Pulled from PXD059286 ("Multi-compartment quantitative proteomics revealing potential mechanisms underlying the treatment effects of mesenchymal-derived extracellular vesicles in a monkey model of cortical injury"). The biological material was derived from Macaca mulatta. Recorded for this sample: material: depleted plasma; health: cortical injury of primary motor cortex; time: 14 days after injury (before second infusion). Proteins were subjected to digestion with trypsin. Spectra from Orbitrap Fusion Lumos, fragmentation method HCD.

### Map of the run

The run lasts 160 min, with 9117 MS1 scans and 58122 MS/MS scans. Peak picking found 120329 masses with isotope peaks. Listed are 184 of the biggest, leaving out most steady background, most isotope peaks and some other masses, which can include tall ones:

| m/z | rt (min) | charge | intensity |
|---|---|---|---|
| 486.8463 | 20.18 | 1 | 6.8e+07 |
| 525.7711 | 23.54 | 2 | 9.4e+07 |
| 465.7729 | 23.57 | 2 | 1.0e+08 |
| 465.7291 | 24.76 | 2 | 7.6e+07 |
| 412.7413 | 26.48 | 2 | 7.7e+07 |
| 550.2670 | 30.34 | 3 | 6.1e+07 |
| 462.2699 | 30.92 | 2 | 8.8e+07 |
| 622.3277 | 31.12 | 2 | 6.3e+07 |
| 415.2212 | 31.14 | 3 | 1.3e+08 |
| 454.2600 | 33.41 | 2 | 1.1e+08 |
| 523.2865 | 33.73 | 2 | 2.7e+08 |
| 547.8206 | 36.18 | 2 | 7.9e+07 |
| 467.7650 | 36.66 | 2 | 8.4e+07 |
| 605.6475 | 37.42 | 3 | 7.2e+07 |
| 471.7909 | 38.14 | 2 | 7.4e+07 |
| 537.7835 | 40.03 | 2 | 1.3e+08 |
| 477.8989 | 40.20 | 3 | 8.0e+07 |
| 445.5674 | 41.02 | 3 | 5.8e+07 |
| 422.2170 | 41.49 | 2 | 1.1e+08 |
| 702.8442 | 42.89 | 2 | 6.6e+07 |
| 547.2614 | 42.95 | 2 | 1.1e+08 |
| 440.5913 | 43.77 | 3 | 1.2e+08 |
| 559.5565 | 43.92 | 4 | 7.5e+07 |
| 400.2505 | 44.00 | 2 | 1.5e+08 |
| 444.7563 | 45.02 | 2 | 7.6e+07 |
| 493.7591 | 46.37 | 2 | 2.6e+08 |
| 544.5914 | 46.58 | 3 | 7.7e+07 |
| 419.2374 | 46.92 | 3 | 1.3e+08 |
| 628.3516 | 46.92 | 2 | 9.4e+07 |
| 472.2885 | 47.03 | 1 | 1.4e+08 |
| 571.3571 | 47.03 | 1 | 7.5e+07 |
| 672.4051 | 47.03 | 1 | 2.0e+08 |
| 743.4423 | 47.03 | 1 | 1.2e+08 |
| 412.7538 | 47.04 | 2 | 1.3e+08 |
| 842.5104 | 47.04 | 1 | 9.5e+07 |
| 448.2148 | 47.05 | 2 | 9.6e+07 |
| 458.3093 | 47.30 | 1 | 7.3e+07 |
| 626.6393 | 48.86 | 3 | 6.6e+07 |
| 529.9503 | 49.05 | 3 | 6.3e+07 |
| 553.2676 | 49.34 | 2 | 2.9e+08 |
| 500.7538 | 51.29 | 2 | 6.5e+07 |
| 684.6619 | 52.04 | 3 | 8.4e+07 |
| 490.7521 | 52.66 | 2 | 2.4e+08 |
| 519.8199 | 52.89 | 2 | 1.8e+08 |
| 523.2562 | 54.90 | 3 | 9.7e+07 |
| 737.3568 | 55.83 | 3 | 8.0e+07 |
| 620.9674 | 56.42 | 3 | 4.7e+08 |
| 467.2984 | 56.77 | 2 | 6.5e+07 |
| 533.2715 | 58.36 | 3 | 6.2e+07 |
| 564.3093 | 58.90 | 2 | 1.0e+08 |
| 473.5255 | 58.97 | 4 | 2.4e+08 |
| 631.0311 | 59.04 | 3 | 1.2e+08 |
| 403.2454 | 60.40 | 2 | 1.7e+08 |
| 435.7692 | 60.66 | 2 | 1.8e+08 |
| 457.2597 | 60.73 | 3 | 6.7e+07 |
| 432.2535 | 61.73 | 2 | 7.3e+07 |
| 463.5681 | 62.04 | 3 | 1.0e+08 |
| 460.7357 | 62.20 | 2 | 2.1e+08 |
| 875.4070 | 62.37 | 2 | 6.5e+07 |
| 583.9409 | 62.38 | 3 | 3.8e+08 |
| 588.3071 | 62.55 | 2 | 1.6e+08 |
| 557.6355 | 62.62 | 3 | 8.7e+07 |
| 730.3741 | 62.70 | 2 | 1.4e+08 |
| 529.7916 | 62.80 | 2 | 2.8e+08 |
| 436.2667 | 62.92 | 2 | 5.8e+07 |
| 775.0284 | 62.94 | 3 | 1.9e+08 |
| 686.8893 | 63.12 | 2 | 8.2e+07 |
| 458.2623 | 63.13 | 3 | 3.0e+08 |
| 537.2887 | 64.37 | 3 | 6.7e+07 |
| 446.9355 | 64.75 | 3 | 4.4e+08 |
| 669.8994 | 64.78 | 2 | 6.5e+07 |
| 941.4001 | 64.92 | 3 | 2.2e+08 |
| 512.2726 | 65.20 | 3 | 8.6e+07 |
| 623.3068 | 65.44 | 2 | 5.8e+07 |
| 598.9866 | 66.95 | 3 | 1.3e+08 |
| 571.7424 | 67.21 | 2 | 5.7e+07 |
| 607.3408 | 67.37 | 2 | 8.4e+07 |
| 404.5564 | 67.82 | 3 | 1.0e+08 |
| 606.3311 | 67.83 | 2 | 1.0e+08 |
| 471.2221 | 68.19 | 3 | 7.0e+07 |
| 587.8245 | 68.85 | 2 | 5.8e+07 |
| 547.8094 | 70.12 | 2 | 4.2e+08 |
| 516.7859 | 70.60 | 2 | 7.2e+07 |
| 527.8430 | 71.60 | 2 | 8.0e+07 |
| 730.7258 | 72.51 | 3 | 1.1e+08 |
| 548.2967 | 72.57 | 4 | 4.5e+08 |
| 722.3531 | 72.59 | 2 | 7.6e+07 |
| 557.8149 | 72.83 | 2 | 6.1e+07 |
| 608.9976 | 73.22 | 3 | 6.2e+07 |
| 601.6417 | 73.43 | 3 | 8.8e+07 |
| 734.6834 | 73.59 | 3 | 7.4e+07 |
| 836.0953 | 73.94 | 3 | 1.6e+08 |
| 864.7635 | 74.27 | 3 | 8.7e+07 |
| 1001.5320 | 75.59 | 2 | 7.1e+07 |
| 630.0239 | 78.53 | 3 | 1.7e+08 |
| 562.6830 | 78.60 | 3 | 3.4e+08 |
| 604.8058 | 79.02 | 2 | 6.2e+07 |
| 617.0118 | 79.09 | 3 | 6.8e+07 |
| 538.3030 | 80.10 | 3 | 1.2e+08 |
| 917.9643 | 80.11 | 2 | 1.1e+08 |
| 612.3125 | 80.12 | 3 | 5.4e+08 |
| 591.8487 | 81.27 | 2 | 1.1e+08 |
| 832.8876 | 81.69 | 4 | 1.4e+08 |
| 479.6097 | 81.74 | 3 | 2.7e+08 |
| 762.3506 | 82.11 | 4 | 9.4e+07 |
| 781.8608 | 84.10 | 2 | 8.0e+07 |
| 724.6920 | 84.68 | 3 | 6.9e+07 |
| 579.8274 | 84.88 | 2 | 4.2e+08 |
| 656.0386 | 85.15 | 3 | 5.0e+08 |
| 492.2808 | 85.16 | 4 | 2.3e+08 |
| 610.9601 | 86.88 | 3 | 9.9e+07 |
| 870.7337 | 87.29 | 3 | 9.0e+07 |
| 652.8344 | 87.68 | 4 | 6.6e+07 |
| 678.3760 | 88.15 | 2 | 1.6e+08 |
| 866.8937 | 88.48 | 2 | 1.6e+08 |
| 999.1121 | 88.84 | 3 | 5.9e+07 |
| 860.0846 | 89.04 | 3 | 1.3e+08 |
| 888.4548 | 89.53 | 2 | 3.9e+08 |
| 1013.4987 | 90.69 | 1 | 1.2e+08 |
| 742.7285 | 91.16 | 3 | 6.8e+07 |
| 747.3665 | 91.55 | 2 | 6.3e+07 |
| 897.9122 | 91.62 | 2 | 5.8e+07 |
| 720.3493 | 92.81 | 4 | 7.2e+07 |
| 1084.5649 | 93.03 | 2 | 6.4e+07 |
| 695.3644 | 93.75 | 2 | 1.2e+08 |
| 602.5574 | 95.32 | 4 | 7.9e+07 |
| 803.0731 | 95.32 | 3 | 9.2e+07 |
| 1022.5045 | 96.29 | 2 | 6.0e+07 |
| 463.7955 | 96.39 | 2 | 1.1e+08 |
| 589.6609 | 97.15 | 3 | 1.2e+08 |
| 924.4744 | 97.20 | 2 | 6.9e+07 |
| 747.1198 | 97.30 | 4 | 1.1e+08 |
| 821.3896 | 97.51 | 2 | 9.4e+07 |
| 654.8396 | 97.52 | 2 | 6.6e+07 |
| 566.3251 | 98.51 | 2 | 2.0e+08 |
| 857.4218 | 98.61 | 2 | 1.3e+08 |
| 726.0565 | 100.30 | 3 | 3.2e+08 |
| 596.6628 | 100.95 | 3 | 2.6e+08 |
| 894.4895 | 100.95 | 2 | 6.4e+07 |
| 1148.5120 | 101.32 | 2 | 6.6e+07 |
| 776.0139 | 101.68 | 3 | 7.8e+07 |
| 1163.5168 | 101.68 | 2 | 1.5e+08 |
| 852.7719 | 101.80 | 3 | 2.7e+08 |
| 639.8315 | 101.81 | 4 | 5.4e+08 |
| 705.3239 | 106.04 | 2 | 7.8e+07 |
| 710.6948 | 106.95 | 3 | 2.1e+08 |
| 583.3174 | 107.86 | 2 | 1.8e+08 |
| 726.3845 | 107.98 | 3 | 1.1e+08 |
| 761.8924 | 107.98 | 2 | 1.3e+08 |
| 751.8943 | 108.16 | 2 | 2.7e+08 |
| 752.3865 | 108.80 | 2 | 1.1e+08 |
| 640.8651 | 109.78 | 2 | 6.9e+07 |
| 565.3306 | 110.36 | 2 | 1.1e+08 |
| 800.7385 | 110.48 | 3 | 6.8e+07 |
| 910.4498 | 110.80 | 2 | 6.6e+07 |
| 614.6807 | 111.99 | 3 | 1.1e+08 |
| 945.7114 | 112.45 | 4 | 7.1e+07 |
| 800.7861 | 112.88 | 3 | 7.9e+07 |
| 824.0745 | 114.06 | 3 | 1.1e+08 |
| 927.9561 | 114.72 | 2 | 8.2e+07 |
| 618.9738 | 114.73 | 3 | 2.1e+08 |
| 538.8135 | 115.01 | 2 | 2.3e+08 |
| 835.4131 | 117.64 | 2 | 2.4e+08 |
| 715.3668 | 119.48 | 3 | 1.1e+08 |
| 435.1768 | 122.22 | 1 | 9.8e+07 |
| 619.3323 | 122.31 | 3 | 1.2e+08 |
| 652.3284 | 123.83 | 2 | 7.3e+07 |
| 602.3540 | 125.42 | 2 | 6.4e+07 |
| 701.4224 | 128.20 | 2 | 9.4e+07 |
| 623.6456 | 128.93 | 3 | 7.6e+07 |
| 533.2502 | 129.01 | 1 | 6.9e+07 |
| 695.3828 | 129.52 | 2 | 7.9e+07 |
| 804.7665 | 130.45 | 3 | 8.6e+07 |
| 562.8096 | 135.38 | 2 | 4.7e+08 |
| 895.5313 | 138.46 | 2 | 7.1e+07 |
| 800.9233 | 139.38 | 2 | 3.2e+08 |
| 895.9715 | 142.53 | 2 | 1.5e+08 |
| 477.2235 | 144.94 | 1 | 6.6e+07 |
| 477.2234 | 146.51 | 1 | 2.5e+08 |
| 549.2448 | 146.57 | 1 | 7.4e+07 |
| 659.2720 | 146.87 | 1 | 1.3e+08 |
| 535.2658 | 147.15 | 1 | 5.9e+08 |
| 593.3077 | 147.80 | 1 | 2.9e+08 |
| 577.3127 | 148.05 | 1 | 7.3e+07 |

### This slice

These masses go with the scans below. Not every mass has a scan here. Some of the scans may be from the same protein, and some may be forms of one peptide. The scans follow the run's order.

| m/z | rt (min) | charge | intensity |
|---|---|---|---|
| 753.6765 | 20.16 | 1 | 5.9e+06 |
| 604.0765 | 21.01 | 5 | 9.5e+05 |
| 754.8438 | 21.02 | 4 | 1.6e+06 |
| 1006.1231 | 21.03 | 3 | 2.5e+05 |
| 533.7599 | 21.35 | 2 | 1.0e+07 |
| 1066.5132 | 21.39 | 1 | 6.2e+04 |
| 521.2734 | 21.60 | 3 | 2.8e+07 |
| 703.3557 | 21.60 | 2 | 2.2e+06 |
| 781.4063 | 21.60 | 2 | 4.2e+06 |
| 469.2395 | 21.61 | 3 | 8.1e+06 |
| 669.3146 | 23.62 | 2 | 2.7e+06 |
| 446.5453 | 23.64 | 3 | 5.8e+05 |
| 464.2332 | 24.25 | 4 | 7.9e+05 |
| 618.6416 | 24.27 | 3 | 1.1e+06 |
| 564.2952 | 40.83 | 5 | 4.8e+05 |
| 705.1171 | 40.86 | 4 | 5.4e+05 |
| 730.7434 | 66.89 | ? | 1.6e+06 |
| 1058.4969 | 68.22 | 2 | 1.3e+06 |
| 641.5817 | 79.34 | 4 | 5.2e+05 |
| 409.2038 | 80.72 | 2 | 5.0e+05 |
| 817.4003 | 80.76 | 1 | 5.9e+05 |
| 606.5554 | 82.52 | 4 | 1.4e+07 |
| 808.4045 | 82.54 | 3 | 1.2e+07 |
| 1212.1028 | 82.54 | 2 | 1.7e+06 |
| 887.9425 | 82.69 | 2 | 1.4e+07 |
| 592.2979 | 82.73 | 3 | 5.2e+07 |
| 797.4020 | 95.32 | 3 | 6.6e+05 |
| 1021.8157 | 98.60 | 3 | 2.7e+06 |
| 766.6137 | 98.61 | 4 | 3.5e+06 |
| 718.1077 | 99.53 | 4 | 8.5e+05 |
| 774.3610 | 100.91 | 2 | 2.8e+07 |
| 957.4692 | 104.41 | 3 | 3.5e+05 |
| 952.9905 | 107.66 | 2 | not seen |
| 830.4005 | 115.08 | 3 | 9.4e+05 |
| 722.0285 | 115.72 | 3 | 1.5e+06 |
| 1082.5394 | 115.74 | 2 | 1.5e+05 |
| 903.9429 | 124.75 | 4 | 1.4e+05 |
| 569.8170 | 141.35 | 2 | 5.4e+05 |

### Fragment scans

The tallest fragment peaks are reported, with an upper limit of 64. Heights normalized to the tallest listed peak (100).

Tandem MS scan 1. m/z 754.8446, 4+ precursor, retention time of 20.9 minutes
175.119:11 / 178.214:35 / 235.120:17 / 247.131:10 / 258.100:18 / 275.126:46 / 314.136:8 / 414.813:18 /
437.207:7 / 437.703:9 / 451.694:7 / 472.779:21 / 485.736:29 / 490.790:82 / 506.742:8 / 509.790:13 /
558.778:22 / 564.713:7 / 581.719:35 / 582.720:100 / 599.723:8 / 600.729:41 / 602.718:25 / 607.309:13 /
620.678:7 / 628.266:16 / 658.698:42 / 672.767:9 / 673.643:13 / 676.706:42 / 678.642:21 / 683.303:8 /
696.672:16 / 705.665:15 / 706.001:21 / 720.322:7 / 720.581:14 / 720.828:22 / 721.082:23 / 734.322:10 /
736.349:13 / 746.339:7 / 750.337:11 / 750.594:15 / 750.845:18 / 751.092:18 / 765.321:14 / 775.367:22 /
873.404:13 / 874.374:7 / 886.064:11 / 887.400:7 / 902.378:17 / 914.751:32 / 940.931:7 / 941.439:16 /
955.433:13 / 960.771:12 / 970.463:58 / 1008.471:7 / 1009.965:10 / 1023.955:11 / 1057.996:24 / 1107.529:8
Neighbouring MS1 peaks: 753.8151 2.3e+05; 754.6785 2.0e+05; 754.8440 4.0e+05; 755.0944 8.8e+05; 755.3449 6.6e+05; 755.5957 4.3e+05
Annotation:
- y1, 175.119
- y5, 607.309
- y6, 736.349
- y7, 873.404
- y7²⁺, 437.207
- y8, 970.463
- y8²⁺, 485.736
- y9, 1107.529
- y13²⁺, 775.367
- y16²⁺, 940.931
- y18²⁺, 1057.996
- y18³⁺, 705.665
- y23³⁺, 914.751
- y24⁴⁺, 720.581
- b2, 275.126
- b5, 628.266
- b6, 765.321
- b7, 902.378
- b7²⁺, 451.694
- b12²⁺, 734.322
- b16²⁺, 955.433
- b17²⁺, 1023.955
- a2, 247.131
- parent-H2O⁴⁺, 750.337
- parent-NH3⁴⁺, 750.594
- y18³⁺ M+1, 706.001
- y24⁴⁺ M+1, 720.828
- y24⁴⁺ M+2, 721.082
- parent-NH3⁴⁺ M+1, 750.845
- parent-NH3⁴⁺ M+2, 751.092
- y16²⁺ M+1, 941.439
Possible identities:
- HHSHEHHPHGHHPHAHHPHEHGTHR (99%)
From: Histidine-rich glycoprotein (EGK_11809, G7MJ28)

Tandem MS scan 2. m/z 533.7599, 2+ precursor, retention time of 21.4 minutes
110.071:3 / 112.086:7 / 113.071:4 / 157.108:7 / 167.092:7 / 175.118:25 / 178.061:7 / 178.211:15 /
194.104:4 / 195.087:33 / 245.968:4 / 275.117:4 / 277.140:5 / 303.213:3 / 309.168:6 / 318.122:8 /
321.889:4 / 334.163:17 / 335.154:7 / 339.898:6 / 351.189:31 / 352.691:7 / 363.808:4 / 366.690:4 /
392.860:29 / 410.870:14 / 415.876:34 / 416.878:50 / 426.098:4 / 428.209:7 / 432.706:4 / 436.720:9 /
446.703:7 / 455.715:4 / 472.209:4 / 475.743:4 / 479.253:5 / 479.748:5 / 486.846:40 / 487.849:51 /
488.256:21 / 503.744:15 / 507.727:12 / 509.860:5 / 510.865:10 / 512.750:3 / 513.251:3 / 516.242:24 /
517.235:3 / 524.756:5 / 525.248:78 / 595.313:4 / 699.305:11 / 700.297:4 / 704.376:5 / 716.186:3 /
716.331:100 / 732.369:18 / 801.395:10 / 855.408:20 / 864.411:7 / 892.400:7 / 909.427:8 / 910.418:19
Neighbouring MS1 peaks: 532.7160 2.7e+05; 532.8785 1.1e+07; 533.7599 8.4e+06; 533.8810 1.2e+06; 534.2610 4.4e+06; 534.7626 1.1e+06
Annotation:
- y1, 175.118
- y2, 335.154
- y3, 472.209
- y5, 716.331
- y6²⁺, 436.720
- b2, 195.087
- b3, 351.189
- b5, 595.313
- b6, 732.369
- b6²⁺, 366.690
- b7, 892.400
- b7²⁺, 446.703
- y1-H2O, 157.108
- y2-NH3, 318.122
- y5-NH3, 699.305
- y6-NH3, 855.408
- y6-NH3²⁺, 428.209
- b3-NH3, 334.163
- a2, 167.092
- a6, 704.376
- a7, 864.411
- parent-H2O²⁺, 524.756
- parent-NH3²⁺, 525.248
- imm. H, 110.071
- imm. R-NH3, 112.086
Possible identities:
- GHRPFHC(cam)R (99%)
From: Histidine-rich glycoprotein (EGK_11809, G7MJ28)

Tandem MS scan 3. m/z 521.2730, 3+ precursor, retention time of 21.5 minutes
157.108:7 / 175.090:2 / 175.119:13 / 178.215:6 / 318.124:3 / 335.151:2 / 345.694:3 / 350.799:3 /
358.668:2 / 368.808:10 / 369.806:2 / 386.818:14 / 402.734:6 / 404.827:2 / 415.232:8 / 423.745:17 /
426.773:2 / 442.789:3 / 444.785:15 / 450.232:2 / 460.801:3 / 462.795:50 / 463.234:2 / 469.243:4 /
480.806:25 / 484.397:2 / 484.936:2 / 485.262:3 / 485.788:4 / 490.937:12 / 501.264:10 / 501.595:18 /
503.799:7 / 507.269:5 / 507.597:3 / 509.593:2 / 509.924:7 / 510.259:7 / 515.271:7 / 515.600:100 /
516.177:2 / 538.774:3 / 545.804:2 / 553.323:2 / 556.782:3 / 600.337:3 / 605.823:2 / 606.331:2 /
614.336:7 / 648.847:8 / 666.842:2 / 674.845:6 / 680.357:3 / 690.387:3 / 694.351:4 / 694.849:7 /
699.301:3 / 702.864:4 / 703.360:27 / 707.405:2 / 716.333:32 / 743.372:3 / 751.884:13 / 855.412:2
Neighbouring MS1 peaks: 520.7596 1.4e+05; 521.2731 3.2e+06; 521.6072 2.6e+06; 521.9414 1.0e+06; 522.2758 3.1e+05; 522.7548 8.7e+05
Against scan 2, this peptide measures about 495.29 Da heavier. Shared peaks include scan 2's y1, y2 and y5. Moved by the same mass, divided by the ion's charge: that scan's b2 to 690.387 (b7 here), b6²⁺ to 614.336 (b11²⁺ here), b7²⁺ to 694.351 (b12²⁺ here).
Annotation:
- y1, 175.119
- y2, 335.151
- y5, 716.333
- y5²⁺, 358.668
- y11²⁺, 674.845
- y11³⁺, 450.232
- y12²⁺, 703.360
- y12³⁺, 469.243
- b6, 553.323
- b7, 690.387
- b7²⁺, 345.694
- b8²⁺, 423.745
- b10²⁺, 545.804
- b11²⁺, 614.336
- b12²⁺, 694.351
- y1-H2O, 157.108
- y2-NH3, 318.124
- y5-NH3, 699.301
- y6-NH3, 855.412
- y12-NH3²⁺, 694.849
- b8-NH3²⁺, 415.232
- b11-NH3²⁺, 605.823
- parent-H2O³⁺, 515.271
- parent-NH3³⁺, 515.600
Possible identities:
- RGPGKGHRPFHC(cam)R (99%)
From: Histidine-rich glycoprotein (EGK_11809, G7MJ28)

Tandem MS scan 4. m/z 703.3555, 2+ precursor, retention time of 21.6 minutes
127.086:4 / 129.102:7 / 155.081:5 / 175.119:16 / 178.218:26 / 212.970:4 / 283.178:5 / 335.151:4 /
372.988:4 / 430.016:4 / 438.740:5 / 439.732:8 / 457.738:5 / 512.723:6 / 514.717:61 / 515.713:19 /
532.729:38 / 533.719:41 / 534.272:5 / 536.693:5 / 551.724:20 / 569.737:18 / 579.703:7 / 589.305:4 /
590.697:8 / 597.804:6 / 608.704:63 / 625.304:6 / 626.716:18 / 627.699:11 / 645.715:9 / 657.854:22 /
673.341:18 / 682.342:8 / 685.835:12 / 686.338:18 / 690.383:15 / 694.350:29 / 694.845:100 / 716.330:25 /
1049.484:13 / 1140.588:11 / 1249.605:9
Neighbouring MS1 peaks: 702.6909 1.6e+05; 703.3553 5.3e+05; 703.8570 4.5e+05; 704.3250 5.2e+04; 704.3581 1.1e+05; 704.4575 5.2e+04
Compared with scan 3, the neutral mass is about 156.10 Da lighter. Recurring here: scan 3's y1, y2 and y5.
Annotation:
- y1, 175.119
- y2, 335.151
- y5, 716.330
- y9²⁺, 597.804
- b2, 155.081
- b6, 534.272
- b7, 690.383
- y8-NH3, 1049.484
- y9-NH3²⁺, 589.305
- b7-NH3, 673.341
- a2, 127.086
- parent-H2O²⁺, 694.350
- parent-NH3²⁺, 694.845
- internal PGK, 283.178
Possible identities:
- GPGKGHRPFHC(cam)R (99%)
From: Histidine-rich glycoprotein (EGK_11809, G7MJ28)

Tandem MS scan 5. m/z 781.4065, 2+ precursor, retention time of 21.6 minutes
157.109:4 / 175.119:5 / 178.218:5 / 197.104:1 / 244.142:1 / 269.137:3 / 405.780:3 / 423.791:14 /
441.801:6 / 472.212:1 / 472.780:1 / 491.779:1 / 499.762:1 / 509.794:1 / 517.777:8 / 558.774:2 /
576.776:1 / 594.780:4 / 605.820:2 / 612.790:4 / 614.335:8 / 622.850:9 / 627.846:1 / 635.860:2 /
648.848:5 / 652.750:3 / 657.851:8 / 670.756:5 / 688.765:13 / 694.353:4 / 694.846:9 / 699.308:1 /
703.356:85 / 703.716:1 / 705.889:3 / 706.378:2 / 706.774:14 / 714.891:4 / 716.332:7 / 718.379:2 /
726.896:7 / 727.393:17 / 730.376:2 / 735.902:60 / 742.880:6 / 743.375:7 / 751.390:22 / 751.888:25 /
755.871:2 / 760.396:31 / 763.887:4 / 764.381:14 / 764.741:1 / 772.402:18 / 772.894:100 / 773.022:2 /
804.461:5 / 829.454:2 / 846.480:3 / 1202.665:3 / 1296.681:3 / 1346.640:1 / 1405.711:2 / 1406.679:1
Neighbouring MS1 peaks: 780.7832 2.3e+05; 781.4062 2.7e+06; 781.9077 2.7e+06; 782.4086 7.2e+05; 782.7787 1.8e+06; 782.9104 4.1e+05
The same neutral mass as scan 3, at another charge and at about the same time. Recurring here: scan 3's b11²⁺, b12²⁺, y1, y5 and y12²⁺.
Annotation:
- y1, 175.119
- y3, 472.212
- y5, 716.332
- y12, 1405.711
- y12²⁺, 703.356
- b8, 846.480
- b11²⁺, 614.335
- b12²⁺, 694.353
- y1-H2O, 157.109
- y5-NH3, 699.308
- y12-NH3²⁺, 694.846
- b2-NH3, 197.104
- b8-NH3, 829.454
- b11-NH3²⁺, 605.820
- parent-H2O²⁺, 772.402
- parent-NH3²⁺, 772.894
Possible identities:
- RGPGKGHRPFHC(cam)R (90%)
From: Histidine-rich glycoprotein (EGK_11809, G7MJ28)

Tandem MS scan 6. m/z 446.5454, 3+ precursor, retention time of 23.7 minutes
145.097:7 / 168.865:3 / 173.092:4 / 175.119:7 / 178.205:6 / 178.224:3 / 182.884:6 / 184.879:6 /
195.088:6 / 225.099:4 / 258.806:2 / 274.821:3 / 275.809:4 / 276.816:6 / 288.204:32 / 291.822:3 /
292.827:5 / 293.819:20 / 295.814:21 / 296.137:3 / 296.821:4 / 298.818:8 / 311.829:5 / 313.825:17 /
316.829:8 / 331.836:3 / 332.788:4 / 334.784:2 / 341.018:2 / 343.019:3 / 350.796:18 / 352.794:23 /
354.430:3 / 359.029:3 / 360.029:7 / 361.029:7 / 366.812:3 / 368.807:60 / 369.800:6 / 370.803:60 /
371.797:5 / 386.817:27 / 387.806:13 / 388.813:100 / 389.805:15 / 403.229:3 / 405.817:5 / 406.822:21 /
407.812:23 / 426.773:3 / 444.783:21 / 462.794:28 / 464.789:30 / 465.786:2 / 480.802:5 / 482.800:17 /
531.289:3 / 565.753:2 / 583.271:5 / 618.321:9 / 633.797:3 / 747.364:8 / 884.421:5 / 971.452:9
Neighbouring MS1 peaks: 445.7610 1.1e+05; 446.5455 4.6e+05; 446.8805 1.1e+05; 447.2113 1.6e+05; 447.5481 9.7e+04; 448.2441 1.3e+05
Annotation:
- y1, 175.119
- y2, 288.204
- y3, 403.229
- y4, 531.289
- y5, 618.321
- y6, 747.364
- y7, 884.421
- y8, 971.452
- y10²⁺, 583.271
- y11²⁺, 633.797
- b2, 173.092
- b6²⁺, 296.137
- a2, 145.097
Possible identities:
- ATGHSHESQDLR (90%)
From: Histidine-rich glycoprotein (EGK_11809, G7MJ28)

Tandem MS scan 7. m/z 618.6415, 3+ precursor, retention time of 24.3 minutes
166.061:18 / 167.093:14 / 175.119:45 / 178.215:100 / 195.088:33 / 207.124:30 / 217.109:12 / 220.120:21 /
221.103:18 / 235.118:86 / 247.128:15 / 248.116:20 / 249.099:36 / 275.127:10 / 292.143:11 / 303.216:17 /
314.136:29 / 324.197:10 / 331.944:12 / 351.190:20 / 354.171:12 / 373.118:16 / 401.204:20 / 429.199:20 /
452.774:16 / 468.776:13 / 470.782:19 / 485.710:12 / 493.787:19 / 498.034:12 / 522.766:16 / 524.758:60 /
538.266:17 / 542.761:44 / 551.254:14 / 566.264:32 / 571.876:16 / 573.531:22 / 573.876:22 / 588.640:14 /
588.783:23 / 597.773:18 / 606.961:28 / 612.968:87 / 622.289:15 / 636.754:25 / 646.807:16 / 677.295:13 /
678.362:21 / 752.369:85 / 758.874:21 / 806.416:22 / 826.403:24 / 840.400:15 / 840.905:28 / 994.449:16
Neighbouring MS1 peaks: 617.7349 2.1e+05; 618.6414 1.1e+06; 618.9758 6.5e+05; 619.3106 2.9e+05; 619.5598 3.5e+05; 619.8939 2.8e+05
Against scan 2, this peptide measures about 787.40 Da heavier. The peaks in common include that scan's b2, b3 and y1. Shifted by that mass, divided by the ion's charge: that scan's b7²⁺ to 840.400 (b14²⁺ here).
Annotation:
- y1, 175.119
- y6, 678.362
- y7, 806.416
- y12²⁺, 752.369
- b2, 195.088
- b3, 351.190
- b8²⁺, 524.758
- b9²⁺, 588.783
- b13²⁺, 758.874
- b14²⁺, 840.400
- a2, 167.093
- parent-NH3³⁺, 612.968
- b14²⁺ M+1, 840.905
Possible identities:
- GHRPFHC(cam)RQPGSVYR (90%)
From: Histidine-rich glycoprotein (EGK_11809, G7MJ28)

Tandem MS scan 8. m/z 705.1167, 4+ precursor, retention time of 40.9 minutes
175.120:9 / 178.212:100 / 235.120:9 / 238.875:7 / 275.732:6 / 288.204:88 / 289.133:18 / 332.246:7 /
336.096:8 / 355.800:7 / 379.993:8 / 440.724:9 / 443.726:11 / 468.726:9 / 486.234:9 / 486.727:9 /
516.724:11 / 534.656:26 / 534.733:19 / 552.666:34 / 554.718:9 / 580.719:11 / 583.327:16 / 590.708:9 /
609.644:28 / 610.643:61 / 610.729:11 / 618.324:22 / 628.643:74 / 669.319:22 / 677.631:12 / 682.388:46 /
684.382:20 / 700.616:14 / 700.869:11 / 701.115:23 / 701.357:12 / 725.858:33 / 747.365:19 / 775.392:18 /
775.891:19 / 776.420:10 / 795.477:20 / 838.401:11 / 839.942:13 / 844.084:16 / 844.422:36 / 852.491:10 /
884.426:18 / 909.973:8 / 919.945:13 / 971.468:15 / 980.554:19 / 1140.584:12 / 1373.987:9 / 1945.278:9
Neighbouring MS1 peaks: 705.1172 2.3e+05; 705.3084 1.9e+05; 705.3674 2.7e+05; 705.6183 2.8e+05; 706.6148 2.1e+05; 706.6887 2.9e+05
Relative to scan 6, the neutral mass is about 1479.82 Da heavier. Shared peaks include scan 6's y1, y2, y5, y6, y7 and y8.
Annotation:
- y1, 175.120
- y2, 288.204
- y5, 618.324
- y6, 747.365
- y7, 884.426
- y8, 971.468
- y8²⁺, 486.234
- y12²⁺, 669.319
- y13²⁺, 725.858
- y14²⁺, 775.392
- b5, 583.327
- b6, 682.388
- b7, 795.477
- b8, 852.491
- b9, 980.554
- b10, 1140.584
- b12²⁺, 684.382
- b23³⁺, 844.084
- parent-H2O⁴⁺, 700.616
- parent-NH3⁴⁺, 700.869
- parent-NH3⁴⁺ M+1, 701.115
- y14²⁺ M+1, 775.891
- b23³⁺ M+1, 844.422
Possible identities:
- RPSEIVIGQC(cam)KVIATGHSHESQDLR (99%)
From: Histidine-rich glycoprotein (EGK_11809, G7MJ28)

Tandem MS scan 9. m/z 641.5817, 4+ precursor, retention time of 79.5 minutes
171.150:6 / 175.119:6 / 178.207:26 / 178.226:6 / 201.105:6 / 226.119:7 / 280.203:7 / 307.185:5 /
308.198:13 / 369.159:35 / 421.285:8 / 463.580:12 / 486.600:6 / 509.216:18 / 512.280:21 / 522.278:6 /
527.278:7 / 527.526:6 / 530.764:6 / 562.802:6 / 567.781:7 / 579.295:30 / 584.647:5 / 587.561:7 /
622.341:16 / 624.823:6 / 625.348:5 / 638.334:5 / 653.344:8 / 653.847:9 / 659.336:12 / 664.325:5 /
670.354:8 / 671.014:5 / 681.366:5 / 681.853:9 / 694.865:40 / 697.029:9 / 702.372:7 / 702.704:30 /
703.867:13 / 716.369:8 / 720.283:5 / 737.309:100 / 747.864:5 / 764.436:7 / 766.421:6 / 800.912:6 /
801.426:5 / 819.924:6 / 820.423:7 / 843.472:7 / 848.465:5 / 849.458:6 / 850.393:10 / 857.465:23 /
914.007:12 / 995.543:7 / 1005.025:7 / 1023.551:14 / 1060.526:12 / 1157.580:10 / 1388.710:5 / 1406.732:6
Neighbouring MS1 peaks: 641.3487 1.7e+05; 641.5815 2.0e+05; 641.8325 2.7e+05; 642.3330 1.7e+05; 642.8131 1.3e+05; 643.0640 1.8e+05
Annotation:
- y1, 175.119
- y4, 509.216
- y6, 737.309
- y6²⁺, 369.159
- y7, 850.393
- y9, 1060.526
- y9²⁺, 530.764
- y10, 1157.580
- y10²⁺, 579.295
- b4, 522.278
- b5, 659.336
- b6, 716.369
- b9, 1023.551
- b9²⁺, 512.280
- b12²⁺, 653.344
- b13, 1406.732
- b13²⁺, 703.867
- b15²⁺, 800.912
- b16²⁺, 857.465
- b17²⁺, 914.007
- y6-NH3, 720.283
- b13-H2O, 1388.710
- b13-H2O²⁺, 694.865
- b16-H2O²⁺, 848.465
- internal PQ, 226.119
- internal PPL, 308.198
- internal PPLL, 421.285
- b12²⁺ M+1, 653.847
Possible identities:
- RDHLHGPPLPQGTPPLLPMSC(cam)SR (99%)
From: Histidine-rich glycoprotein (EGK_11809, G7MJ28)

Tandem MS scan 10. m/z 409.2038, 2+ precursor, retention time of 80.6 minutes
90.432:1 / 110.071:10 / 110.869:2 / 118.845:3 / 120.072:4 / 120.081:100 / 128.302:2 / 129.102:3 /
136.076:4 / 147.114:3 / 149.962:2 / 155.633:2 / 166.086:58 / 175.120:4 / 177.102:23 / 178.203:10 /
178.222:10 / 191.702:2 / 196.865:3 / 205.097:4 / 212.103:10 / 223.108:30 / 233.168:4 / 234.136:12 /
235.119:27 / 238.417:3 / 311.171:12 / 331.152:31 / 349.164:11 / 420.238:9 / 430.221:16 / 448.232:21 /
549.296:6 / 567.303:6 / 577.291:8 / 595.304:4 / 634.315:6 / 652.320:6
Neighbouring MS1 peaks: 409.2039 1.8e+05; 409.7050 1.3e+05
Annotation:
- y1, 166.086
- y2, 223.108
- b2, 235.119
- b3, 349.164
- b4, 448.232
- b5, 595.304
- b6, 652.320
- y2-H2O, 205.097
- b3-H2O, 331.152
- b4-H2O, 430.221
- b5-H2O, 577.291
- b6-H2O, 634.315
- a4, 420.238
- a5, 567.303
- internal PN, 212.103
- internal PNV, 311.171
- imm. H, 110.071
- imm. F, 120.081
Possible identities:
- HPNVFGF (95%)
From: Histidine-rich glycoprotein (EGK_11809, G7MJ28)

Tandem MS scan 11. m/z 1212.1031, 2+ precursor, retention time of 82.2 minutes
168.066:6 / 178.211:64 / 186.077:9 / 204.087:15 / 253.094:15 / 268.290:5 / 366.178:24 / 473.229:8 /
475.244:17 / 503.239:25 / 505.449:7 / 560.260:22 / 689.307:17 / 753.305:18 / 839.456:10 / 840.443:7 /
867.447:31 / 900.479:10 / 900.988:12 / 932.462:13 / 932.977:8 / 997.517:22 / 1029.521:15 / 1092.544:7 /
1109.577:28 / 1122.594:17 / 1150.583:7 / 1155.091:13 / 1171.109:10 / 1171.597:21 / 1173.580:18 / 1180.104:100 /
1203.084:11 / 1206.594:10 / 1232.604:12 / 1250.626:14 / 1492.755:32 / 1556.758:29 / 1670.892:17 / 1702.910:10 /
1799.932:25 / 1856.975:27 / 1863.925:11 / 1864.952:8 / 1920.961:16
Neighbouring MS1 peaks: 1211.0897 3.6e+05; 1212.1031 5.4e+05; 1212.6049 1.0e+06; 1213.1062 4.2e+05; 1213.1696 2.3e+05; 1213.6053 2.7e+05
Annotation:
- y6, 753.305
- y10, 1173.580
- y14, 1556.758
- y17, 1863.925
- y17²⁺, 932.462
- y18, 1920.961
- y19²⁺, 1029.521
- b2, 253.094
- b3, 366.178
- b4, 503.239
- b5, 560.260
- b8, 867.447
- b10, 1092.544
- b12, 1250.626
- b16, 1670.892
- y6-CH4SO, 689.307
- y10-CH4SO, 1109.577
- y14-CH4SO, 1492.755
- y17-CH4SO²⁺, 900.479
- y18-CH4SO, 1856.975
- y19-CH4SO²⁺, 997.517
- b12-H2O, 1232.604
- a4, 475.244
- a8, 839.456
- parent-CH4SO²⁺, 1180.104
- parent-H2O²⁺, 1203.084
- y17-CH4SO²⁺ M+1, 900.988
Possible identities:
- DHLHGPPLPQGTPPLLPM(ox)SC(cam)SR (90%)
From: Histidine-rich glycoprotein (EGK_11809, G7MJ28)

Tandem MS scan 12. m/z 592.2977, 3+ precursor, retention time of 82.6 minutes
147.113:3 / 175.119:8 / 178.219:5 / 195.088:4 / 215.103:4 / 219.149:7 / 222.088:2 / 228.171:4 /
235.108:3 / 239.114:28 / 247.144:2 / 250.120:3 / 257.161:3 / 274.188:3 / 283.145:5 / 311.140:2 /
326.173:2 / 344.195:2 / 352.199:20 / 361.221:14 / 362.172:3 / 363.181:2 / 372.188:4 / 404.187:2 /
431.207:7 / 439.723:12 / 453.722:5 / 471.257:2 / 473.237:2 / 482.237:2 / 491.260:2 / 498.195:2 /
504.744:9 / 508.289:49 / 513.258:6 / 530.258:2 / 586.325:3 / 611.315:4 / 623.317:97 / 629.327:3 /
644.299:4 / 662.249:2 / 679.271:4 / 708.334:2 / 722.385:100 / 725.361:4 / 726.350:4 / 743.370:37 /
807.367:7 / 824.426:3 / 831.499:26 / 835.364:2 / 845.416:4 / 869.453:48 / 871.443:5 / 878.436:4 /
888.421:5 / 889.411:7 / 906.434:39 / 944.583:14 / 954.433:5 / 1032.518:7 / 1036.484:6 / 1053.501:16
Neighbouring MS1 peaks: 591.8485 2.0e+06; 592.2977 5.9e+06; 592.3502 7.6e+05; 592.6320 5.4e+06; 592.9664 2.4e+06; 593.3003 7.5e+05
Annotation:
- y1, 175.119
- y2, 274.188
- y3, 361.221
- y4, 508.289
- y5, 623.317
- y6, 722.385
- y7, 869.453
- y8, 1032.518
- b2, 228.171
- b5, 471.257
- b7, 629.327
- b8, 743.370
- b8²⁺, 372.188
- b9, 906.434
- b9²⁺, 453.722
- b10, 1053.501
- y2-NH3, 257.161
- y3-NH3, 344.195
- y4-NH3, 491.260
- y11-NH3²⁺, 644.299
- y12-H2O²⁺, 708.334
- b7-H2O, 611.315
- b8-H2O, 725.361
- b8-NH3, 726.350
- b8-H2O²⁺, 363.181
- b9-H2O, 888.421
- b9-NH3, 889.411
- b10-NH3, 1036.484
- a9, 878.436
- internal VD, 215.103
- internal FV-CO, 219.149
- internal FS, 235.108
- internal FV, 247.144
- internal YF-CO, 283.145
- internal YF, 311.140
- internal FVD, 362.172
Possible identities:
- VKGGEGTNYFVDFSVR (99%)
From: Histidine-rich glycoprotein (EGK_11809, G7MJ28)

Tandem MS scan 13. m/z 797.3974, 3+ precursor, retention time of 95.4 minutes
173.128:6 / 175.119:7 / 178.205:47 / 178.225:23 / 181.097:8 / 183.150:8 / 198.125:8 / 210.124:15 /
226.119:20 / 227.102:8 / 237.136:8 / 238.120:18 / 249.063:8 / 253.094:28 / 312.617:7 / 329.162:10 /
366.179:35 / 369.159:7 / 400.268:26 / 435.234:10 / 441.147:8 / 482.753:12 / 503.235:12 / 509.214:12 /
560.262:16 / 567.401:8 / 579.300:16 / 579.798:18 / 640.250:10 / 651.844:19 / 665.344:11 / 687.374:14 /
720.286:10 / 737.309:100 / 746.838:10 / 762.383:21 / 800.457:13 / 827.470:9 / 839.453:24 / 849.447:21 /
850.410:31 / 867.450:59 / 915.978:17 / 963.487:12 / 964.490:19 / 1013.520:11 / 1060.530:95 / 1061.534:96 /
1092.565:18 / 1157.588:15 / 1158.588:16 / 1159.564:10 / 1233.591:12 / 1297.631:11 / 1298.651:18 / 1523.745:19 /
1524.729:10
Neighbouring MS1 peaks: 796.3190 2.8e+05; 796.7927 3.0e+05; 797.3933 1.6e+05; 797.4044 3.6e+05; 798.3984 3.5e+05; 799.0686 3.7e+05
Relative to scan 11, the neutral mass is about 33.02 Da lighter. Shared peaks include scan 11's b2, b3, b4, b5 and b8. Shifted by that mass: scan 11's y14 to 1523.745.
Annotation:
- y1, 175.119
- y4, 509.214
- y5, 640.250
- y6, 737.309
- y6²⁺, 369.159
- y8, 963.487
- y9, 1060.530
- y10, 1157.588
- y10²⁺, 579.300
- y14, 1523.745
- y14²⁺, 762.383
- y17²⁺, 915.978
- b2, 253.094
- b3, 366.179
- b4, 503.235
- b5, 560.262
- b6²⁺, 329.162
- b8, 867.450
- b9, 964.490
- b9²⁺, 482.753
- b12, 1233.591
- y6-NH3, 720.286
- y12-H2O, 1297.631
- b8-H2O, 849.447
- a8, 839.453
- y10²⁺ M+1, 579.798
- y9 M+1, 1061.534
- y10 M+1, 1158.588
Possible identities:
- DHLHGPPLPQ(-nh3)GTPPLLPMSC(cam)SR (65%)
- something else (35%)
From: Histidine-rich glycoprotein (EGK_11809, G7MJ28), if the peptide is right

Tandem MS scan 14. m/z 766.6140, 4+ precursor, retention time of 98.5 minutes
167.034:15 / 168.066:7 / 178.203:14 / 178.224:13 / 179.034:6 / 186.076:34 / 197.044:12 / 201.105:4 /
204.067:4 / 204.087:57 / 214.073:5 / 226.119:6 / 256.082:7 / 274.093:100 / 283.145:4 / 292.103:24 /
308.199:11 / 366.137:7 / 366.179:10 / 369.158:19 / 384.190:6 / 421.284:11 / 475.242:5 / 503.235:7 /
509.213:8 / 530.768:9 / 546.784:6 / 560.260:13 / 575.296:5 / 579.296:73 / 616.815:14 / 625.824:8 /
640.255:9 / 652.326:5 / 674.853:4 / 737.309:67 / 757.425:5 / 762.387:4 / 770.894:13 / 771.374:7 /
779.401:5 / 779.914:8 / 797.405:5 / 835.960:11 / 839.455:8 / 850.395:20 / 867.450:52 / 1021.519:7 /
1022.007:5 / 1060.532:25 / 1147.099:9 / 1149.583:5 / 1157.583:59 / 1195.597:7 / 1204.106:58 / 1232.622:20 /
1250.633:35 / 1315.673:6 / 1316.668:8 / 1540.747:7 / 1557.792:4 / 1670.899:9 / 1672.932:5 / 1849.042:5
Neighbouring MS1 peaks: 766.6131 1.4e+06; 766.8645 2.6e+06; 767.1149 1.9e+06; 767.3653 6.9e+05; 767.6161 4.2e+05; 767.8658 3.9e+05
Annotation:
- y4, 509.213
- y5, 640.255
- y6, 737.309
- y6²⁺, 369.158
- y7, 850.395
- y9, 1060.532
- y9²⁺, 530.768
- y10, 1157.583
- y10²⁺, 579.296
- y14²⁺, 770.894
- y19²⁺, 1021.519
- b3, 366.179
- b4, 503.235
- b5, 560.260
- b8, 867.450
- b10²⁺, 546.784
- b11, 1149.583
- b11²⁺, 575.296
- b12, 1250.633
- b12²⁺, 625.824
- b16, 1670.899
- b16²⁺, 835.960
- b12-H2O, 1232.622
- b12-H2O²⁺, 616.815
- a4, 475.242
- a8, 839.455
- HexNAc-2H2O oxonium, 168.066
- HexNAc-H2O oxonium, 186.076
- HexNAc oxonium, 204.087
- NeuAc-H2O oxonium, 274.093
- NeuAc oxonium, 292.103
- HexHexNAc oxonium, 366.137
- Y0²⁺, 1204.106
- internal PQ, 226.119
- internal PPL, 308.199
- internal PQGT, 384.190
- internal PPLL, 421.284
Possible identities:
- DHLHGPPLPQGTPPLLPMSC(cam)SR with O-linked sugar of composition HexNAc1Hex1NeuAc1 (+656.228 Da); the site is not settled (90%)
From: Histidine-rich glycoprotein (EGK_11809, G7MJ28)

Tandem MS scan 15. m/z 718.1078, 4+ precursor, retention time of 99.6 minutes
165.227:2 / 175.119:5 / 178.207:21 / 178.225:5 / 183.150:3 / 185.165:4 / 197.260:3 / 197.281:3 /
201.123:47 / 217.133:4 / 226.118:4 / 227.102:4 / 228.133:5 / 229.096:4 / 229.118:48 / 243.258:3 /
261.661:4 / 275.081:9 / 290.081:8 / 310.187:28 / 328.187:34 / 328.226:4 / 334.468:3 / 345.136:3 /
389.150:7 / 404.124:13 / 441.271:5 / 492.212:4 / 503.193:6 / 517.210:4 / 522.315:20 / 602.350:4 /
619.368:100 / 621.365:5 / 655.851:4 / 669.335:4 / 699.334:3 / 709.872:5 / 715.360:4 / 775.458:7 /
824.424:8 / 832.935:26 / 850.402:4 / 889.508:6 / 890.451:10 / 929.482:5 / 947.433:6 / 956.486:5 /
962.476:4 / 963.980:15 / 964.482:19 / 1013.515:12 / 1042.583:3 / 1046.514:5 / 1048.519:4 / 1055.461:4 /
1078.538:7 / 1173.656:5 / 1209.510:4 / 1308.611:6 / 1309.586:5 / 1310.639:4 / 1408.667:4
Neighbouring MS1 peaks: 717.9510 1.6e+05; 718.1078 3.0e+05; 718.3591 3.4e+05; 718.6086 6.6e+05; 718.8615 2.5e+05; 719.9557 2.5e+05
Annotation:
- y1, 175.119
- y4, 522.315
- y4²⁺, 261.661
- y5, 619.368
- y5²⁺, 310.187
- y7, 775.458
- y8, 889.508
- y11, 1173.656
- y12²⁺, 655.851
- y15²⁺, 832.935
- y16²⁺, 890.451
- y17²⁺, 963.980
- y18²⁺, 1013.515
- b2, 229.118
- b3, 328.187
- b4, 441.271
- y15-NH3²⁺, 824.424
- a2, 201.123
- internal PQ, 226.118
- internal IN, 228.133
- internal NC(cam), 275.081
- internal C(cam)E, 290.081
- internal C(cam)EV, 389.150
- internal NC(cam)E, 404.124
- internal NC(cam)EV, 503.193
- internal INC(cam)E, 517.210
- y17²⁺ M+1, 964.482
Possible identities:
- DLVINC(cam)EVFDPQEHGNINGVPPHLR (99%)
From: Histidine-rich glycoprotein (EGK_11809, G7MJ28)

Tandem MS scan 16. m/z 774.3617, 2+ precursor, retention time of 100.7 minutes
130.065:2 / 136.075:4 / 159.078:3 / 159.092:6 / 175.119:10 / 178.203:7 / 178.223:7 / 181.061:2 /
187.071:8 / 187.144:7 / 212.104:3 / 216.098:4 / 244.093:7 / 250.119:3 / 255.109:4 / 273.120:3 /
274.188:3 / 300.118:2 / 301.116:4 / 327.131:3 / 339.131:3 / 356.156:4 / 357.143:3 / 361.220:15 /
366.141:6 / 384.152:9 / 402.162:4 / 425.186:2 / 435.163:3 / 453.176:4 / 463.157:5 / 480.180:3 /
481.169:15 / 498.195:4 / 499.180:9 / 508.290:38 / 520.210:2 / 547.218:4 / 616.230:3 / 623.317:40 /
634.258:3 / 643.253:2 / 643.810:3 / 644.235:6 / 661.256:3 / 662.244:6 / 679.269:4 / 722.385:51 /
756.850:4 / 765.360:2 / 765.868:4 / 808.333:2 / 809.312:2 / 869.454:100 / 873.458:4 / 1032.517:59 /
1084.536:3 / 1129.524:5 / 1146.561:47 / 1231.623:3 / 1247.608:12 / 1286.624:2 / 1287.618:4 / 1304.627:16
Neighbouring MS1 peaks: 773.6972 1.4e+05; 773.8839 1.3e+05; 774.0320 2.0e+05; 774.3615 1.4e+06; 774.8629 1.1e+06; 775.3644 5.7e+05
Relative to scan 12, this peptide measures about 227.16 Da lighter. The peaks in common include that scan's y1, y2, y3, y4, y5, y6, y7 and y8. Moved by the same mass: that scan's b5 to 244.093 (b3 here), b7 to 402.162 (b5 here), b9 to 679.269 (b7 here).
Annotation:
- y1, 175.119
- y2, 274.188
- y3, 361.220
- y4, 508.290
- y5, 623.317
- y6, 722.385
- y7, 869.454
- y8, 1032.517
- y9, 1146.561
- y10, 1247.608
- y11, 1304.627
- b3, 244.093
- b4, 301.116
- b5, 402.162
- b7, 679.269
- y9-NH3, 1129.524
- y11-H2O, 1286.624
- y11-H2O²⁺, 643.810
- b5-H2O, 384.152
- b6-H2O, 498.195
- b6-NH3, 499.180
- b7-H2O, 661.256
- b7-NH3, 662.244
- b8-H2O, 808.333
- b8-NH3, 809.312
- a3, 216.098
- a4, 273.120
- parent-H2O²⁺, 765.360
- internal GT, 159.078
- internal GE, 187.071
- internal NYF, 425.186
- imm. Y, 136.075
- parent-H2O²⁺ M+1, 765.868
- y11-H2O M+1, 1287.618
Possible identities:
- GGEGTNYFVDFSVR (99%)
From: Histidine-rich glycoprotein (EGK_11809, G7MJ28)

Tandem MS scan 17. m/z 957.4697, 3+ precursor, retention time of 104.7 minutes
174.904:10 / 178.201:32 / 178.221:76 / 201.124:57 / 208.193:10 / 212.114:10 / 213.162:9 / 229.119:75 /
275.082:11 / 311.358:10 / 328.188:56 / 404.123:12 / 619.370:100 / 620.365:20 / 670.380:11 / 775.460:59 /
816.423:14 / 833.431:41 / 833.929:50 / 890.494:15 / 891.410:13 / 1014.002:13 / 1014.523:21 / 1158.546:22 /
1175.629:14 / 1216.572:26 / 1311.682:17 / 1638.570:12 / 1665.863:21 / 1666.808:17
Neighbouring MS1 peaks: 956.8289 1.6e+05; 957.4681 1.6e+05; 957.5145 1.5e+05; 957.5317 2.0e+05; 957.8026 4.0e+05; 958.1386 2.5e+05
Compared with scan 15, the neutral mass is about 0.99 Da heavier. Recurring here: scan 15's b2, b3, y5 and y7. Shifted by that mass, divided by the ion's charge: that scan's y8 to 890.494, y15²⁺ to 833.431, y18²⁺ to 1014.002.
Annotation:
- y5, 619.370
- y7, 775.460
- y8, 890.494
- y12, 1311.682
- y15, 1665.863
- y15²⁺, 833.431
- y18²⁺, 1014.002
- y20²⁺, 1158.546
- b2, 229.119
- b3, 328.188
- a2, 201.124
- internal LV, 213.162
- internal NC(cam), 275.082
- internal NC(cam)E, 404.123
- y15²⁺ M+1, 833.929
Possible identities:
- DLVINC(cam)EVFDPQEHGNIN(deam)GVPPHLR (90%)
From: Histidine-rich glycoprotein (EGK_11809, G7MJ28)

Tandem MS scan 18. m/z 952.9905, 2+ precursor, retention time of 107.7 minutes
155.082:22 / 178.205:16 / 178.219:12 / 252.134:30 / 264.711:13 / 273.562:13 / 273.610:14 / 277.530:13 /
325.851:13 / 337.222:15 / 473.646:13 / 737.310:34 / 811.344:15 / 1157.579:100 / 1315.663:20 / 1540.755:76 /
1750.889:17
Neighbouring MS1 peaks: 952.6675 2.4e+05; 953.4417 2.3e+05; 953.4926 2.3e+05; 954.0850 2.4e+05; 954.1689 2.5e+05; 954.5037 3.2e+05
Annotation:
- y6, 737.310
- y10, 1157.579
- y12, 1315.663
- y14, 1540.755
- y16, 1750.889
- b2, 155.082
- b3, 252.134
Possible identities:
- GPPLPQGTPPLLPMSC(cam)SR (90%)
From: Histidine-rich glycoprotein (EGK_11809, G7MJ28)

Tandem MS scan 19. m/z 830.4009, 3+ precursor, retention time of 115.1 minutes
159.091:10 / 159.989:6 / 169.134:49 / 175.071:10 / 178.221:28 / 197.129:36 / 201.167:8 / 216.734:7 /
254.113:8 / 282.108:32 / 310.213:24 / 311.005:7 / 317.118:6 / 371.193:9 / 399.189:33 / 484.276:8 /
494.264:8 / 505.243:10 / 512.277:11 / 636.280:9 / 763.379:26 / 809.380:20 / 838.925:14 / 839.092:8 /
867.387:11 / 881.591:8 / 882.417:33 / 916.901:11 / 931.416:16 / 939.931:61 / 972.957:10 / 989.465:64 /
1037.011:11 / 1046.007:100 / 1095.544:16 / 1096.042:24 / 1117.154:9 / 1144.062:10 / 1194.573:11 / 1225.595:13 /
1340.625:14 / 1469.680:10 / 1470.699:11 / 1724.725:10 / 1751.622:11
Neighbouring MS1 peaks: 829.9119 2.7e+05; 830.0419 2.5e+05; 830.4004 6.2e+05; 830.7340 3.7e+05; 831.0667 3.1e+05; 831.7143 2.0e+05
Annotation:
- y12, 1469.680
- y14²⁺, 882.417
- y15²⁺, 939.931
- y16²⁺, 989.465
- y17²⁺, 1046.007
- y18²⁺, 1095.544
- y19²⁺, 1144.062
- b4, 399.189
- b5, 512.277
- y15-NH3²⁺, 931.416
- y17-H2O²⁺, 1037.011
- b3-H2O, 282.108
- b5-H2O, 494.264
- a2, 175.071
- a4, 371.193
- a5, 484.276
- internal PV-CO, 169.134
- internal PV, 197.129
- internal PVL, 310.213
- y18²⁺ M+1, 1096.042
Possible identities:
- DSPVLVDFFEDTESYRKQADK (90%)
From: Histidine-rich glycoprotein (EGK_11809, G7MJ28)

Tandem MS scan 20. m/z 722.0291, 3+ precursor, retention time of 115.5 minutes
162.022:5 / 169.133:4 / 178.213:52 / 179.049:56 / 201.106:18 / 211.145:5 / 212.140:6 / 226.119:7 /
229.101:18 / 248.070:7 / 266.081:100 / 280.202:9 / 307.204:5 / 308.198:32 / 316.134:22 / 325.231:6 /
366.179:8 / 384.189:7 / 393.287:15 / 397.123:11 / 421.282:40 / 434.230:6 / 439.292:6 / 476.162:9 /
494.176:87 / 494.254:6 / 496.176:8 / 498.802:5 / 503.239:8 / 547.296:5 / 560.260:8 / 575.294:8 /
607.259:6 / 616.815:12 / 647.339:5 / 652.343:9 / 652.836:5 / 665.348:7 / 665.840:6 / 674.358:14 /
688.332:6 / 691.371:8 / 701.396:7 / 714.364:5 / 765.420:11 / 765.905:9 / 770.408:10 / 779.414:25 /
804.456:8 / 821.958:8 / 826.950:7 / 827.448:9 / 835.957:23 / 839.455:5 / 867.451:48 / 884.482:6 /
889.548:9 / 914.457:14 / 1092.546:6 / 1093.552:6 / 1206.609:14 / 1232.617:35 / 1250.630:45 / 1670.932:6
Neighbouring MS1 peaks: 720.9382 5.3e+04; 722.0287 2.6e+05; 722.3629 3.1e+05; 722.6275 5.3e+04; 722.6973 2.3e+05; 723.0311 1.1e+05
Against scan 11, the neutral mass is about 259.13 Da lighter. The peaks in common include scan 11's b3, b4, b5, b8 and b12. Shifted by that mass: that scan's y6 to 494.176 (y4 here), y10 to 914.457 (y8 here).
Annotation:
- y1, 179.049
- y2, 266.081
- y3, 397.123
- y4, 494.176
- y5, 607.259
- y8, 914.457
- b3, 366.179
- b4, 503.239
- b5, 560.260
- b8, 867.451
- b8²⁺, 434.230
- b11²⁺, 575.294
- b12, 1250.630
- b15²⁺, 779.414
- b16²⁺, 835.957
- b17²⁺, 884.482
- y2-H2O, 248.070
- y4-H2O, 476.162
- b12-H2O, 1232.617
- b12-H2O²⁺, 616.815
- b13-H2O²⁺, 665.348
- b13-NH3²⁺, 665.840
- b14-NH3²⁺, 714.364
- b15-H2O²⁺, 770.408
- b16-H2O²⁺, 826.950
- b16-NH3²⁺, 827.448
- a8, 839.455
- internal PM-CO, 201.106
- internal PL, 211.145
- internal PQ, 226.119
- internal PM, 229.101
- internal PPL, 308.198
- internal PMS, 316.134
- internal PQGT, 384.189
- internal PPLL, 421.282
Possible identities:
- DHLHGPPLPQGTPPLLPMSC(cam) (99%)
From: Histidine-rich glycoprotein (EGK_11809, G7MJ28)

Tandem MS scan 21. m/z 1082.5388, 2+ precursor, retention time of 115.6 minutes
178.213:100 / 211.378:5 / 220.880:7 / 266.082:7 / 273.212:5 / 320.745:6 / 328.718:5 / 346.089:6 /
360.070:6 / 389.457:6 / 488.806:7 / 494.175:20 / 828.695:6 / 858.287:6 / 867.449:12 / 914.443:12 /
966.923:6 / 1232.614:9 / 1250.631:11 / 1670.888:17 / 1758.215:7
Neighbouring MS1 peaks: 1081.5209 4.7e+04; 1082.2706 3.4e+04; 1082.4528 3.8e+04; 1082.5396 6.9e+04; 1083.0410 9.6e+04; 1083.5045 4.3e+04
The same neutral mass as scan 20, at another charge and at about the same time. Recurring here: scan 20's b8, b12, y2, y4 and y8.
Annotation:
- y2, 266.082
- y4, 494.175
- y8, 914.443
- b8, 867.449
- b12, 1250.631
- b16, 1670.888
- b12-H2O, 1232.614
Possible identities:
- DHLHGPPLPQGTPPLLPMSC(cam) (60%)
- something else (40%)
From: Histidine-rich glycoprotein (EGK_11809, G7MJ28), if the peptide is right

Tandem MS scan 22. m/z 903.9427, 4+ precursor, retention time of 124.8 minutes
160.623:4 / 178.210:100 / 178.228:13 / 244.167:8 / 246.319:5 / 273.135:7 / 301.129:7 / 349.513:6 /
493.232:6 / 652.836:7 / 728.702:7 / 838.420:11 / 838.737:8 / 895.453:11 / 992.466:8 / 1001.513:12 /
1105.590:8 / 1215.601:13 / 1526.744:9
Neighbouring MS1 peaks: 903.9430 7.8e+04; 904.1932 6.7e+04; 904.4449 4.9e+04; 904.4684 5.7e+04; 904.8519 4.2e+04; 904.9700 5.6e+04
Annotation:
- y2, 244.167
- y9, 1001.513
- y11, 1215.601
- b2, 301.129
- b6, 838.420
- a2, 273.135
Possible identities:
- HYFPRHPNVFGFC(cam)KADLFYDVEALDLESPK as its M+1 isotope (60%)
- something else (40%)
From: Histidine-rich glycoprotein (EGK_11809, G7MJ28), if the peptide is right

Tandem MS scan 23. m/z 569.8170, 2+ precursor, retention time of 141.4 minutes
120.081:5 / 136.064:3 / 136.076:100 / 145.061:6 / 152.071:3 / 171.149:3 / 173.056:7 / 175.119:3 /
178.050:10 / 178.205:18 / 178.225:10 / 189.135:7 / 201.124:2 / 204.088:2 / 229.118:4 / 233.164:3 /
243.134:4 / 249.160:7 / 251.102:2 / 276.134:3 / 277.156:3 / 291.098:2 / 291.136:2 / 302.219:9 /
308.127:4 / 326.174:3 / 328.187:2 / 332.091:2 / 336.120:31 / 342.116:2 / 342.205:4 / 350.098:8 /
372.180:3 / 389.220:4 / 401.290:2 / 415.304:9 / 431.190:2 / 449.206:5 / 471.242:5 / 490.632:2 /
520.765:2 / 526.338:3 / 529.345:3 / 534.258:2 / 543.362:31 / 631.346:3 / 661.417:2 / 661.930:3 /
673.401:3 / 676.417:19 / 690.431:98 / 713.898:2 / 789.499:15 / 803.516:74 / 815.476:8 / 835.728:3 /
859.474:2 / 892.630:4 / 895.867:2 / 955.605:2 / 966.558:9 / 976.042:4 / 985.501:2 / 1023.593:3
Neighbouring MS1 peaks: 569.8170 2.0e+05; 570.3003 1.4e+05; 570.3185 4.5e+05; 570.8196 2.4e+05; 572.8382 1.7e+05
Annotation:
- y1, 189.135
- y2, 302.219
- y3, 415.304
- y4, 543.362
- y5, 690.431
- y6, 803.516
- y8, 1023.593
- b2, 173.056
- b3, 336.120
- b4, 449.206
- y4-NH3, 526.338
- y5-NH3, 673.401
- b4-H2O, 431.190
- a2, 145.061
- a3, 308.127
- internal YL-CO, 249.160
- internal FQ, 276.134
- internal YL, 277.156
- internal LFQ, 389.220
- imm. F, 120.081
- imm. Y, 136.076
Possible identities:
- DGYLFQLLR(me) (90%)
From: Histidine-rich glycoprotein (EGK_11809, G7MJ28)

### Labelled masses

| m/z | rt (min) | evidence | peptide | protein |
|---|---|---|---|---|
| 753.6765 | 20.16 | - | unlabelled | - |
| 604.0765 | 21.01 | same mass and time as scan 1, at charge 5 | HHSHEHHPHGHHPHAHHPHEHGTHR | Histidine-rich glycoprotein (G7MJ28) |
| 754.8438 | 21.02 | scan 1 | HHSHEHHPHGHHPHAHHPHEHGTHR | Histidine-rich glycoprotein (G7MJ28) |
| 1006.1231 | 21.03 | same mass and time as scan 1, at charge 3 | HHSHEHHPHGHHPHAHHPHEHGTHR | Histidine-rich glycoprotein (G7MJ28) |
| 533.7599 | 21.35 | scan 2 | GHRPFHC(cam)R | Histidine-rich glycoprotein (G7MJ28) |
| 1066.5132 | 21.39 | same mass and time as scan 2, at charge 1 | GHRPFHC(cam)R | Histidine-rich glycoprotein (G7MJ28) |
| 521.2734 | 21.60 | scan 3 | RGPGKGHRPFHC(cam)R | Histidine-rich glycoprotein (G7MJ28) |
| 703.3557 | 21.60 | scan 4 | GPGKGHRPFHC(cam)R | Histidine-rich glycoprotein (G7MJ28) |
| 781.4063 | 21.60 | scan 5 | RGPGKGHRPFHC(cam)R | Histidine-rich glycoprotein (G7MJ28) |
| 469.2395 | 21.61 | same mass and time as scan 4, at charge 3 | GPGKGHRPFHC(cam)R | Histidine-rich glycoprotein (G7MJ28) |
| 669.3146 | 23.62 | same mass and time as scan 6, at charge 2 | ATGHSHESQDLR | Histidine-rich glycoprotein (G7MJ28) |
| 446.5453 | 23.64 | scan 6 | ATGHSHESQDLR | Histidine-rich glycoprotein (G7MJ28) |
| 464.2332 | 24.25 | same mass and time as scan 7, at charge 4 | GHRPFHC(cam)RQPGSVYR | Histidine-rich glycoprotein (G7MJ28) |
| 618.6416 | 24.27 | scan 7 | GHRPFHC(cam)RQPGSVYR | Histidine-rich glycoprotein (G7MJ28) |
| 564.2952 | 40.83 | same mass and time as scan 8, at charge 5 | RPSEIVIGQC(cam)KVIATGHSHESQDLR | Histidine-rich glycoprotein (G7MJ28) |
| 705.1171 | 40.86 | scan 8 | RPSEIVIGQC(cam)KVIATGHSHESQDLR | Histidine-rich glycoprotein (G7MJ28) |
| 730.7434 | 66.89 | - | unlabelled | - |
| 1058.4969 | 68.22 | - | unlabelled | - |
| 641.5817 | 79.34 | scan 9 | RDHLHGPPLPQGTPPLLPMSC(cam)SR | Histidine-rich glycoprotein (G7MJ28) |
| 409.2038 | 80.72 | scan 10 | HPNVFGF | Histidine-rich glycoprotein (G7MJ28) |
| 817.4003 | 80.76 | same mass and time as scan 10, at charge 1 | HPNVFGF | Histidine-rich glycoprotein (G7MJ28) |
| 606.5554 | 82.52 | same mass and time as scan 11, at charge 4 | DHLHGPPLPQGTPPLLPM(ox)SC(cam)SR | Histidine-rich glycoprotein (G7MJ28) |
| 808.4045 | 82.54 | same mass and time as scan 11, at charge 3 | DHLHGPPLPQGTPPLLPM(ox)SC(cam)SR | Histidine-rich glycoprotein (G7MJ28) |
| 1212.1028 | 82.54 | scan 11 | DHLHGPPLPQGTPPLLPM(ox)SC(cam)SR | Histidine-rich glycoprotein (G7MJ28) |
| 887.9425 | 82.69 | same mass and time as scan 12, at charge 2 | VKGGEGTNYFVDFSVR | Histidine-rich glycoprotein (G7MJ28) |
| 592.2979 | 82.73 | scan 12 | VKGGEGTNYFVDFSVR | Histidine-rich glycoprotein (G7MJ28) |
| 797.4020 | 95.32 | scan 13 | DHLHGPPLPQ(-nh3)GTPPLLPMSC(cam)SR (uncertain) | Histidine-rich glycoprotein (G7MJ28), if the peptide is right |
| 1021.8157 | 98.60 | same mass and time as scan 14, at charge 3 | DHLHGPPLPQGTPPLLPMSC(cam)SR and O-linked sugar of composition HexNAc1Hex1NeuAc1 (+656.228 Da), position not fixed by the fragments | Histidine-rich glycoprotein (G7MJ28) |
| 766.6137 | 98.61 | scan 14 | DHLHGPPLPQGTPPLLPMSC(cam)SR plus O-linked sugar of composition HexNAc1Hex1NeuAc1 (+656.228 Da), site not determined | Histidine-rich glycoprotein (G7MJ28) |
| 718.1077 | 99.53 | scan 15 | DLVINC(cam)EVFDPQEHGNINGVPPHLR | Histidine-rich glycoprotein (G7MJ28) |
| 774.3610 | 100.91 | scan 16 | GGEGTNYFVDFSVR | Histidine-rich glycoprotein (G7MJ28) |
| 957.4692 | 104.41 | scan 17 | DLVINC(cam)EVFDPQEHGNIN(deam)GVPPHLR | Histidine-rich glycoprotein (G7MJ28) |
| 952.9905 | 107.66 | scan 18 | GPPLPQGTPPLLPMSC(cam)SR | Histidine-rich glycoprotein (G7MJ28) |
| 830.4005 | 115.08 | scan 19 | DSPVLVDFFEDTESYRKQADK | Histidine-rich glycoprotein (G7MJ28) |
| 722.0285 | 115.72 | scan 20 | DHLHGPPLPQGTPPLLPMSC(cam) | Histidine-rich glycoprotein (G7MJ28) |
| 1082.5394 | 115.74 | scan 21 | DHLHGPPLPQGTPPLLPMSC(cam) (uncertain) | Histidine-rich glycoprotein (G7MJ28), if the peptide is right |
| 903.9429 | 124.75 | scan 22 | HYFPRHPNVFGFC(cam)KADLFYDVEALDLESPK as its M+1 isotope (uncertain) | Histidine-rich glycoprotein (G7MJ28), if the peptide is right |
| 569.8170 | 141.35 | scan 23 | DGYLFQLLR(me) | Histidine-rich glycoprotein (G7MJ28) |

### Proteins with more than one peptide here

- Scans 1, 2, 3, 4, 5, 6, 7, 8, 9, 10, 11, 12, 14, 15, 16, 17, 18, 19, 20 and 23: 17 peptides of Histidine-rich glycoprotein (EGK_11809, G7MJ28). These scans cover residues 44-52, 96-120, 140-160, 186-201, 211-217, 236-260, 305-327, 354-378 and 436-455 of its 520 residues. Scans 13, 21 and 22 may belong here too.